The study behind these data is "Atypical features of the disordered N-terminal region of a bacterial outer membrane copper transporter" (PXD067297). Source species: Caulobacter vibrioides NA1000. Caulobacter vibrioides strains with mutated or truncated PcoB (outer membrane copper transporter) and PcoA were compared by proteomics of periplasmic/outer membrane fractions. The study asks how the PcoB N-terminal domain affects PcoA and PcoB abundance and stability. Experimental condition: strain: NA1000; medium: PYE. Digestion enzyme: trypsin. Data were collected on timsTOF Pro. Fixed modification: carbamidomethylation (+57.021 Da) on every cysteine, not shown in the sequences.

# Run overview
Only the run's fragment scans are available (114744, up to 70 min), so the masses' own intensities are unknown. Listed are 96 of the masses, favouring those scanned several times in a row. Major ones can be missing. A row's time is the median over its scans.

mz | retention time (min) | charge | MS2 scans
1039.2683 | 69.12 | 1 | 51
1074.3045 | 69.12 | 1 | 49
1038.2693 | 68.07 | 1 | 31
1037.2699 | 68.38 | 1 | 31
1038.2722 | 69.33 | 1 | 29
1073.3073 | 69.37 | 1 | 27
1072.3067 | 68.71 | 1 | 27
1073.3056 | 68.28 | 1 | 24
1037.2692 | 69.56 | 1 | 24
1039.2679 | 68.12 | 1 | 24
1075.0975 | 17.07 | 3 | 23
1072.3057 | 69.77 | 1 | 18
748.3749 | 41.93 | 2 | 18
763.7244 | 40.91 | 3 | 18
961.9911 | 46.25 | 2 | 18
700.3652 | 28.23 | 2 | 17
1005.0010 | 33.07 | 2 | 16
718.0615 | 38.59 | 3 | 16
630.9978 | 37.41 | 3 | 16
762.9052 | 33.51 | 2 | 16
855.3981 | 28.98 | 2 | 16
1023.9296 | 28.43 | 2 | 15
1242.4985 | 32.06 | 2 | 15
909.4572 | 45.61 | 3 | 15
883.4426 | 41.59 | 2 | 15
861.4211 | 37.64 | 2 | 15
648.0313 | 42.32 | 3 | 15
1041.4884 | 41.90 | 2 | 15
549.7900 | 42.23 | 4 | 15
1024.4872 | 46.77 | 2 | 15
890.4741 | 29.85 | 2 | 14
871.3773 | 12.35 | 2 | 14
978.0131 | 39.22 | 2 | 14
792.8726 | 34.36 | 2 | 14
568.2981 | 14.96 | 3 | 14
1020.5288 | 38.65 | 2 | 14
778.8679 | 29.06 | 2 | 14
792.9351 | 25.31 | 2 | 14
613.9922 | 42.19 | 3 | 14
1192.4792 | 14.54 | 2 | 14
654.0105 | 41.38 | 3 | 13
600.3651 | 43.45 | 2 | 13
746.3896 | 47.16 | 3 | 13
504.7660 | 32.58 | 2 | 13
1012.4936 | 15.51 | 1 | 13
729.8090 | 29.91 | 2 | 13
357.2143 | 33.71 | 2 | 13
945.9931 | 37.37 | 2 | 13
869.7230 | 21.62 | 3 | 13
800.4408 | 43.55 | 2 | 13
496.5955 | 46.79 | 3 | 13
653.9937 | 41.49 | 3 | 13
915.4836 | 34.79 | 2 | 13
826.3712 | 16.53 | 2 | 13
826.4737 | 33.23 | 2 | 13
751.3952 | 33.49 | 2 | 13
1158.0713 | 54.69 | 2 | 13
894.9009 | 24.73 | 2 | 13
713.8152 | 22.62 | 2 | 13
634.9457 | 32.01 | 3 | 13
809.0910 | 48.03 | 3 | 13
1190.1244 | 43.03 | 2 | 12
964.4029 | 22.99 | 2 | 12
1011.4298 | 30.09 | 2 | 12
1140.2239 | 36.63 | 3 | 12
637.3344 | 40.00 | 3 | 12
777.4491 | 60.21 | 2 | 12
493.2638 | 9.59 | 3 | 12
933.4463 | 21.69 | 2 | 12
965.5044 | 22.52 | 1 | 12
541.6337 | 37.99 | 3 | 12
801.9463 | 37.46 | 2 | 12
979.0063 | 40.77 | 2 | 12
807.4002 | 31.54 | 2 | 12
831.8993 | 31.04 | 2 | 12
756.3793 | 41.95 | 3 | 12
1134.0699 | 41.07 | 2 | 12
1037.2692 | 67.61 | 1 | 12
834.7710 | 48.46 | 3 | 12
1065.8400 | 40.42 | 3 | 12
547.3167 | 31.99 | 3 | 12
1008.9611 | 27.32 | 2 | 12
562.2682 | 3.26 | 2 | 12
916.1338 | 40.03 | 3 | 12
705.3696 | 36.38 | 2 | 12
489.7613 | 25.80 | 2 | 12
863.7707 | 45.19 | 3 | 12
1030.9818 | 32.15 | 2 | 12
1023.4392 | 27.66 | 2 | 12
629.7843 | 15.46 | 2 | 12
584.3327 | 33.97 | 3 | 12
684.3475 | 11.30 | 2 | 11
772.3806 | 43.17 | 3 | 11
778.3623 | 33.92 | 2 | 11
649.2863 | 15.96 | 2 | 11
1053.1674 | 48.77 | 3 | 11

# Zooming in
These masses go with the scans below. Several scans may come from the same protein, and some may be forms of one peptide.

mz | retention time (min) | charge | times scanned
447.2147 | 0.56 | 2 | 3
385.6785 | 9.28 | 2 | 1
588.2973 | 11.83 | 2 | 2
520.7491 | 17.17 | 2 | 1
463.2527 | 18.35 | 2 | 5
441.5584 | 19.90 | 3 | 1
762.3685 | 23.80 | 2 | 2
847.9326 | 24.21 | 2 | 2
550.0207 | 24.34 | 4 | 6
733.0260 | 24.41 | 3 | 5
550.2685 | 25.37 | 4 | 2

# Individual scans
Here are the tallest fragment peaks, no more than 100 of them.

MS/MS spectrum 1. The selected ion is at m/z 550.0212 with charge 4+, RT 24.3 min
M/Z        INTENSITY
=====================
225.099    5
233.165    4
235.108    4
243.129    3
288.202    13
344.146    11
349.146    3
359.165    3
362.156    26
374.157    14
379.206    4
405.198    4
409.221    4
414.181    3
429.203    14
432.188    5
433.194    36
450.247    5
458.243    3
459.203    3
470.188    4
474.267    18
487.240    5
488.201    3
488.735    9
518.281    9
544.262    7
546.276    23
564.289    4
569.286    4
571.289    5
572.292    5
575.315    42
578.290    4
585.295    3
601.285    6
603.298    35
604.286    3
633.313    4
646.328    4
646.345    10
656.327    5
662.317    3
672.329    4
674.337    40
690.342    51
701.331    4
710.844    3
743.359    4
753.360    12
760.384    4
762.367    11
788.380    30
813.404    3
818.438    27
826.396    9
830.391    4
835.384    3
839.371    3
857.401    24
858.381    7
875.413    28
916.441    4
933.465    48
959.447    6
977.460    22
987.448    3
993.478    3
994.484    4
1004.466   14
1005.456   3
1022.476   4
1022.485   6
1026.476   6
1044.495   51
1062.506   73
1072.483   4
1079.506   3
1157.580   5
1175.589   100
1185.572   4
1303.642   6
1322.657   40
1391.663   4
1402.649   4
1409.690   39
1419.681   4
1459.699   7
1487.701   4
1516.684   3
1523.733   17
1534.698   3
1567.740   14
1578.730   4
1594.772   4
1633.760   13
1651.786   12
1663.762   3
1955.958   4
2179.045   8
Possible identities:
1. SHHALGANSFIEDKDTGELR	98%
Peak assignments:
y10: 1175.589
y9: 1062.506
y9-18: 1044.495
y6: 690.342
y8: 933.465
y5: 575.315
y11: 1322.657
b7: 674.337
y12: 1409.690
b4: 433.194
b6: 603.298
b8: 788.380
b9: 875.413
y7: 818.438
b3: 362.156
b9-18: 857.401
b5: 546.276
y4: 474.267
y13: 1523.733
b9-18^2: 429.203
b10-18: 1004.466
y2: 288.202
y15: 1651.786
y13-18^2: 753.360
y13^2: 762.367
b3-18: 344.146
a7: 646.345
a5: 518.281
y15^2: 826.396
b9-17: 858.381
y10-18: 1157.580
b7-18: 656.327
b2: 225.099
a8: 760.384
a10: 994.484
y18-17: 1955.958
b10: 1022.476
int. HALG: 379.206
y14: 1594.772
y6-18: 672.329
a4: 405.198
y8-17: 916.441
int. SF: 235.108
int. EDKD: 488.201
b10-17: 1005.456

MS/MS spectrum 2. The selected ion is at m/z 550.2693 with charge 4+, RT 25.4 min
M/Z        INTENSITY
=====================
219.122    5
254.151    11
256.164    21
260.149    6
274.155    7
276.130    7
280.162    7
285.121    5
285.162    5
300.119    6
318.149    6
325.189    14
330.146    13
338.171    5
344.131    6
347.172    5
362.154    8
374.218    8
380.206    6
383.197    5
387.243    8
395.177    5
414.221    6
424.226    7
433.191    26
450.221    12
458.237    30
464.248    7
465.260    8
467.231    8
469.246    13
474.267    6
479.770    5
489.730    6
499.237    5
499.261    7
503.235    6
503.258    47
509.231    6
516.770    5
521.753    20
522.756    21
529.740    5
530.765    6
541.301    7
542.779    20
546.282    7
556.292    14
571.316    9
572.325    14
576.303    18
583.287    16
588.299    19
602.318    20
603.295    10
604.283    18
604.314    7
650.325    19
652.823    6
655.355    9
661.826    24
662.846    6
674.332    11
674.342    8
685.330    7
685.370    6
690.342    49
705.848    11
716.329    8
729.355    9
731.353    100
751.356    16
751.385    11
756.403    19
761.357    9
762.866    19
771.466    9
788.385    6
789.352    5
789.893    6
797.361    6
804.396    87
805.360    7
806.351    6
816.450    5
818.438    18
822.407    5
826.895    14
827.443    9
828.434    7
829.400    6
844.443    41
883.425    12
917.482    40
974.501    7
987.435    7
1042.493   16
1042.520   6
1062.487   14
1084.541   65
Against scan 1, the neutral mass is about 0.99 Da heavier. The peaks in common include that scan's b4, b5, b6, b7, y4, y6, y7 and y9. Moved by the same mass, divided by the ion's charge: that scan's y13^2 to 762.866, y15^2 to 826.895.
Possible identities:
1. SHHALGAN(+0.98)SFIEDKDTGELR	90%
Peak assignments:
y6: 690.342
y8-18^2: 458.237
b4: 433.191
y11^2: 661.826
y9-18^2: 522.756
y13^2: 762.866
y10^2: 588.299
y7: 818.438
y15^2: 826.895
y9: 1062.487
y16^2: 883.425
b7: 674.332
b6: 603.295
y8^2: 467.231
b3: 362.154
b5: 546.282
y4: 474.267
b10-18^2: 503.235
y11-18^2: 652.823
b8^2: 395.177
b8: 789.352

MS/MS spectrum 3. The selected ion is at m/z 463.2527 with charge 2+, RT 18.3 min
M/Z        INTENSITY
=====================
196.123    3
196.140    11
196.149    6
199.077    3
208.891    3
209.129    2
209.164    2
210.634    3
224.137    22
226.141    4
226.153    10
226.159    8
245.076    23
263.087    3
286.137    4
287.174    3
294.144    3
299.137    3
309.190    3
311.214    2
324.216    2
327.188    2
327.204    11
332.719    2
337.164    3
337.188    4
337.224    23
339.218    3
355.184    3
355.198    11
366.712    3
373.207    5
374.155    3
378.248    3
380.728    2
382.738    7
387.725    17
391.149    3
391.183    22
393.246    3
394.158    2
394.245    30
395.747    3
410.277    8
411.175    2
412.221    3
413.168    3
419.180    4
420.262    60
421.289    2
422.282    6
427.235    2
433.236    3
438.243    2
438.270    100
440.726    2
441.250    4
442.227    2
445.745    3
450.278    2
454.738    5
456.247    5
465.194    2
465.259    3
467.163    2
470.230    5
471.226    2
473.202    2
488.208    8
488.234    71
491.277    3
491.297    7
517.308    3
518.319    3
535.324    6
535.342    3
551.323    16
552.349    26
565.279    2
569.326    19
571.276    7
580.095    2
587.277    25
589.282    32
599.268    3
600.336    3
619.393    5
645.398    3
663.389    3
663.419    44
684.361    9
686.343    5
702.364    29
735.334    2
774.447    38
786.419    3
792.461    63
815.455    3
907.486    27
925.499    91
Possible identities: no reliable match

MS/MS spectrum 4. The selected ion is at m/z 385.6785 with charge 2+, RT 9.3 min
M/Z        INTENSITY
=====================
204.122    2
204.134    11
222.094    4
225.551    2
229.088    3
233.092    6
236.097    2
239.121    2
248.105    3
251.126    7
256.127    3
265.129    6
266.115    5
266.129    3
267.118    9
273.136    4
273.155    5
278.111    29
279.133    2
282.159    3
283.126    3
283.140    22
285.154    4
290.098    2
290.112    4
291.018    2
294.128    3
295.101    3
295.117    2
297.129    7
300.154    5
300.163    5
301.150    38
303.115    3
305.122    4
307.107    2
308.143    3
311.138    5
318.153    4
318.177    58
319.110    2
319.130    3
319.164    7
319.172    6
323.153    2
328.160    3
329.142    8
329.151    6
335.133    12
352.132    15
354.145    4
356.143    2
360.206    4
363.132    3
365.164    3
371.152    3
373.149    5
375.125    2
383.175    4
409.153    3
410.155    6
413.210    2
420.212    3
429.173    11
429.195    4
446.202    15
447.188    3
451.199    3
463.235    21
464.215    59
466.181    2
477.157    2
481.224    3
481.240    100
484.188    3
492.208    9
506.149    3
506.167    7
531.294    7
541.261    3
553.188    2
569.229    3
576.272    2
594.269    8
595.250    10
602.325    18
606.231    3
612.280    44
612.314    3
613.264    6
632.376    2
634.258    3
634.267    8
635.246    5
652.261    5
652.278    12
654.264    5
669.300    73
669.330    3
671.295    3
Possible identities:
1. TGMYNGK	99%
Peak assignments:
y4: 481.240
y6: 669.300
y4-17: 464.215
y3: 318.177
y5: 612.280
y3-17: 301.150
int. YN: 278.111
int. GMY: 352.132
int. YNG: 335.133
y6-17: 652.278
y2: 204.134
y5-17: 595.250
b3: 290.112
int. MYN: 409.153
b6-18: 606.231

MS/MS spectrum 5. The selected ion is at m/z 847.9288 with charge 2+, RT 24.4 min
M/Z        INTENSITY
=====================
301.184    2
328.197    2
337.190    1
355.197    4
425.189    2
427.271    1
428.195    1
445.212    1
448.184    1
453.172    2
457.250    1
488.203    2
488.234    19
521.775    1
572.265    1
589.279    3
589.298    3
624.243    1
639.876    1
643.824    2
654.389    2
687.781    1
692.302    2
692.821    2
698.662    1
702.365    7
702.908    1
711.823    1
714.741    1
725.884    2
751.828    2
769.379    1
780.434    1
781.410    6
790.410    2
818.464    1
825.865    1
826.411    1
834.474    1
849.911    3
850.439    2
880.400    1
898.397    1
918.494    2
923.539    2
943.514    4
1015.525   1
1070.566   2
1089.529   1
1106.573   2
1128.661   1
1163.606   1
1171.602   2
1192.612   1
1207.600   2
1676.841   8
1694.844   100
Possible identities:
1. TGMYNGKQILTPKED	99%
Peak assignments:
precursor: 1694.844
y4: 488.234
y6: 702.365
b14^2: 781.410
int. PKE: 355.197
y8: 943.514
y5: 589.279
b11: 1207.600
b10: 1106.573
b12-18^2: 643.824
b4: 453.172
b10-17: 1089.529
b6: 624.243
b8: 880.400
y5-17: 572.265

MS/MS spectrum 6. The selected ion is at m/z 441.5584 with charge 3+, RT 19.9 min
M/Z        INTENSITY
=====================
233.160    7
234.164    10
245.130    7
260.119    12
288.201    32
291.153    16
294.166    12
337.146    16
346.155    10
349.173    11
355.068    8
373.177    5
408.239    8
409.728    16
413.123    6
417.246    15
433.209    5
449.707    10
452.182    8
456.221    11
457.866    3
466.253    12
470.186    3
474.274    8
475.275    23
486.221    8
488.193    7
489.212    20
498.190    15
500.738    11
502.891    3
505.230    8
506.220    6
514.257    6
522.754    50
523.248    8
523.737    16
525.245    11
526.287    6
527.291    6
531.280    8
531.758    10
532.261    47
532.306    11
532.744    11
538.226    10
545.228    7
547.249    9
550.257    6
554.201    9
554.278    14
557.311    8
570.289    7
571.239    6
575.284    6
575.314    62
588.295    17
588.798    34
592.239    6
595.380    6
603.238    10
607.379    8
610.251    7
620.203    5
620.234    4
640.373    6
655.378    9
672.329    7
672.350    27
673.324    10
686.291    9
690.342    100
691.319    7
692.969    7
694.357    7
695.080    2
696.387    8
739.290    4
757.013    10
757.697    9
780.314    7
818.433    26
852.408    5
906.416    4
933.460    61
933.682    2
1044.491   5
Relative to scan 1, the neutral mass is about 874.40 Da lighter. The peaks in common include scan 1's y2, y4, y5, y6, y7 and y8.
Possible identities:
1. FIEDKDTGELR	99%
Peak assignments:
y6: 690.342
y5: 575.314
y8: 933.460
y9-18^2: 522.754
y2: 288.201
y7: 818.433
y10^2: 588.295
y7^2: 409.728
y3: 417.246
y9^2: 531.758
y6-17: 673.324
y4: 474.274
y9-17^2: 523.248
y5-18: 557.311
b4: 505.230
y6-18: 672.329
y9-18: 1044.491
b8: 906.416

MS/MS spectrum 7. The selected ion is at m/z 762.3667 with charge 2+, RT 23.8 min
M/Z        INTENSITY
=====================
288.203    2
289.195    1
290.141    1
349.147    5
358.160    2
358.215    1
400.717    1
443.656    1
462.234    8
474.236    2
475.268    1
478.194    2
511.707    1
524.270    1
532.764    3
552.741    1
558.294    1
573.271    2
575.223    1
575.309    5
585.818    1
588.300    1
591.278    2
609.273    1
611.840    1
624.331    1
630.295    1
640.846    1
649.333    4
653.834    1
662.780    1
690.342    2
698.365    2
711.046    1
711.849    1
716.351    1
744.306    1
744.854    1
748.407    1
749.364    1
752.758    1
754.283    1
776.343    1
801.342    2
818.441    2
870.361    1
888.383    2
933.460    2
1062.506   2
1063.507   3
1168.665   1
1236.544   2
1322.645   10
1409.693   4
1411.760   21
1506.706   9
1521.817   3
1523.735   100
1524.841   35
Relative to scan 6, the neutral mass is about 201.07 Da heavier. Shared peaks include that scan's y2, y5, y6, y7, y8 and y10^2.
Possible identities:
1. NSFIEDKDTGELR	99%
Peak assignments:
precursor: 1523.735
y11: 1322.645
b4: 462.234
y5: 575.309
b3: 349.147
y12: 1409.693
y2: 288.203
y6: 690.342
y7: 818.441
b5-18: 573.271
b5: 591.278
y9: 1062.506
y8: 933.460
b11: 1236.544
y7-18^2: 400.717
y10^2: 588.300
y5-17: 558.294

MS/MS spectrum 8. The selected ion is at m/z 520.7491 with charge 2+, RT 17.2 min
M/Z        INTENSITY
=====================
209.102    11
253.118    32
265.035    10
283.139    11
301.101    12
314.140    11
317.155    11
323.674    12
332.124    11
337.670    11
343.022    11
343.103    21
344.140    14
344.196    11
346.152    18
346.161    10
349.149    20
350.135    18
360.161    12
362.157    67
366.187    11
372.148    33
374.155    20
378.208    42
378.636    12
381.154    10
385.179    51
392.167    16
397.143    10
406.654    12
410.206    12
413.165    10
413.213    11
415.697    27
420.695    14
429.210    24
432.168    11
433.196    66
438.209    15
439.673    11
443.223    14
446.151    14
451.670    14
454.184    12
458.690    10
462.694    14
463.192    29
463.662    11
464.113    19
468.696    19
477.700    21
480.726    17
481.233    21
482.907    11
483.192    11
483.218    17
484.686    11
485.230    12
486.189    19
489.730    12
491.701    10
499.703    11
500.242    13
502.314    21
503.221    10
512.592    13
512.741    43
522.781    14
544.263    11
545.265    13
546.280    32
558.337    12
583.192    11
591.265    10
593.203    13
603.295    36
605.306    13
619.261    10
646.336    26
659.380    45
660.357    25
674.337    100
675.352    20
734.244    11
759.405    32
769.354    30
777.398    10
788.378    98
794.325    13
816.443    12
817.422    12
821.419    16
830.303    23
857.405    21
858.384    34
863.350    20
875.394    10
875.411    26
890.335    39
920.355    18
Compared with scan 1, this peptide measures about 1156.57 Da lighter. Shared peaks include scan 1's b3, b4, b5, b6, b7, b8 and b9. Shifted by that mass: scan 1's y12 to 253.118 (y2 here).
Possible identities:
1. SHHALGANSF	99%
Peak assignments:
b7: 674.337
b8: 788.378
b3: 362.157
b4: 433.196
b6: 603.295
b9-17: 858.384
y2: 253.118
b5: 546.280
b9: 875.411
b9-18: 857.405
y3-18: 349.149
y3-17: 350.135
b9^2: 438.209
b7^2: 337.670
int. HHA: 346.161

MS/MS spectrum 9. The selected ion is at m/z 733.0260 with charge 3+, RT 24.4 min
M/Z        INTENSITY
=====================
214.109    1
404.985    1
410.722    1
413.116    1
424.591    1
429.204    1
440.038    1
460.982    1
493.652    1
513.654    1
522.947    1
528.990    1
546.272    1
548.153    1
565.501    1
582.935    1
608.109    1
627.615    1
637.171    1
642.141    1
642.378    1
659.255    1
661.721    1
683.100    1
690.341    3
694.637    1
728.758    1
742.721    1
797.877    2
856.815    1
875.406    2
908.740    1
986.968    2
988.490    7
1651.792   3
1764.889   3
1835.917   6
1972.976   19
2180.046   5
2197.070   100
Same neutral mass as scan 1, at another charge and at about the same time. Recurring here: that scan's b5, b9, y6 and y15.
Possible identities:
1. SHHALGANSFIEDKDTGELR	90%
Peak assignments:
precursor: 2197.070
y18: 1972.976
y17: 1835.917
y16: 1764.889
y15: 1651.792
y6: 690.341
y14^2: 797.877
b9: 875.406
b5: 546.272
b9-18^2: 429.204

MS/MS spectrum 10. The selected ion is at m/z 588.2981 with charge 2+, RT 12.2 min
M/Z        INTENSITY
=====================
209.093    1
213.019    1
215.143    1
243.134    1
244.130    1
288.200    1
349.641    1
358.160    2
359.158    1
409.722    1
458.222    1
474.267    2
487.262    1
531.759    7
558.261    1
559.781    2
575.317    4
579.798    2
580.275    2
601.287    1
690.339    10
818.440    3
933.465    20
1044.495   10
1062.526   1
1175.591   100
Relative to scan 6, the neutral mass is about 147.07 Da lighter. Recurring here: scan 6's y2, y4, y5, y6, y7, y7^2, y8 and y9^2. Shifted by that mass: scan 6's b4 to 358.160 (b3 here).
Possible identities:
1. IEDKDTGELR	99%
Peak assignments:
precursor: 1175.591
y8: 933.465
y6: 690.339
y9-18: 1044.495
y9^2: 531.759
y5: 575.317
y7: 818.440
y4: 474.267
b3: 358.160
b2: 243.134
int. DKD: 359.158
y7^2: 409.722
a2: 215.143
y9: 1062.526
y8-18^2: 458.222
b5: 601.287
y2: 288.200

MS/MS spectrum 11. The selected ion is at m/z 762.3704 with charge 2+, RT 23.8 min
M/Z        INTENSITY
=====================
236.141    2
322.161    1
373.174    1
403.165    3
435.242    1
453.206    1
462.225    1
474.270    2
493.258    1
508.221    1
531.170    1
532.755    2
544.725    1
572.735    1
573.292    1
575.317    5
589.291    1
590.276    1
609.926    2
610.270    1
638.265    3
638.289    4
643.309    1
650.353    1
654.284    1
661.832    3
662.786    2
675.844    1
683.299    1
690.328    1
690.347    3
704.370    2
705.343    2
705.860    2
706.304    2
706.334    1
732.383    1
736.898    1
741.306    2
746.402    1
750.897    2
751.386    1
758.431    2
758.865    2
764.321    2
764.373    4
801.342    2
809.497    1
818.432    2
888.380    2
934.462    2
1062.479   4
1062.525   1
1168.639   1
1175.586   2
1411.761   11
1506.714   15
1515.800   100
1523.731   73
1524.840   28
Same precursor as scan 7 and at about the same time. Recurring here: that scan's y5, y6, y7 and y9.
Possible identities:
1. NSFIEDKDTGELR	90%
Peak assignments:
precursor: 1523.731
y5: 575.317
y11^2: 661.832
y6: 690.347
y7: 818.432
b6: 706.304
y4: 474.270
y10: 1175.586
y12^2: 705.343
b11-17^2: 610.270
y9: 1062.525

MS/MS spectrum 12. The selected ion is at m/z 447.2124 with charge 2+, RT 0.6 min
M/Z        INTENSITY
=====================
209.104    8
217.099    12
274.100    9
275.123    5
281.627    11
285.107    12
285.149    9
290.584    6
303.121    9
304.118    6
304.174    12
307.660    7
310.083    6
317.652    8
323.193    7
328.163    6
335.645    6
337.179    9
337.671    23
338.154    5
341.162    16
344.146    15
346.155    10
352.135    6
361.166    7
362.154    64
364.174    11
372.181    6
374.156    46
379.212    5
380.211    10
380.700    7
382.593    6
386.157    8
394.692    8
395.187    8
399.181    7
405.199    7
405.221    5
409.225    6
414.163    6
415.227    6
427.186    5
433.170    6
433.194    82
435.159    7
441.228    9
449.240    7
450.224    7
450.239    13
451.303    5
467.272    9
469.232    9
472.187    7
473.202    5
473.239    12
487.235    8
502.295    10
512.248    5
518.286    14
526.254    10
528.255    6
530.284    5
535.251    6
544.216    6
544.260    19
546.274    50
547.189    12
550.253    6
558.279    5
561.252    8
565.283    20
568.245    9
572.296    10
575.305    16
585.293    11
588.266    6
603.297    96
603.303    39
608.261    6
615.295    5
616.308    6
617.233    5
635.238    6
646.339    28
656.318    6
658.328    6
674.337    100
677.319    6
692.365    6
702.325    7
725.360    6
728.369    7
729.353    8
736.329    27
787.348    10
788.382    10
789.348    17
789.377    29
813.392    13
Compared with scan 8, the neutral mass is about 147.07 Da lighter. Shared peaks include that scan's b3, b4, b5, b6, b7, b7^2 and b8.
Possible identities:
1. SHHALGANS	90%
Peak assignments:
b7: 674.337
b6: 603.297
b4: 433.194
b3: 362.154
b5: 546.274
y8-17: 789.377
a7: 646.339
b7^2: 337.671
a6: 575.305
b3-18: 344.146
b4^2: 217.099
b6-18: 585.293
b8: 788.382
y3-17: 274.100
b8^2: 394.692
y8-17^2: 395.187
a4: 405.199
b7-18: 656.318

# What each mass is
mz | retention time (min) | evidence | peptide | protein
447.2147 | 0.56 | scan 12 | SHHALGANS | rpmF
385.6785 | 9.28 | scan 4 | TGMYNGK | rpmF
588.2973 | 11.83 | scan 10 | IEDKDTGELR | rpmF
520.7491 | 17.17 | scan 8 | SHHALGANSF | rpmF
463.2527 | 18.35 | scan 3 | unknown | -
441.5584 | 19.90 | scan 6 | FIEDKDTGELR | rpmF
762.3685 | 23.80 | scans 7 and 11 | NSFIEDKDTGELR | rpmF
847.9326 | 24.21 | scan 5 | TGMYNGKQILTPKED | rpmF
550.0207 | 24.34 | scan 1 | SHHALGANSFIEDKDTGELR | rpmF
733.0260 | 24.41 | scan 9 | SHHALGANSFIEDKDTGELR | rpmF
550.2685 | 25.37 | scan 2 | SHHALGAN(+0.98)SFIEDKDTGELR | rpmF

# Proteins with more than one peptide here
- Scans 1, 2, 4, 5, 6, 7, 8, 9, 10, 11 and 12: 8 peptides of Large ribosomal subunit protein bL32 (rpmF, B8GW65). These scans cover residues 18-37 and 46-60 of its 60 residues.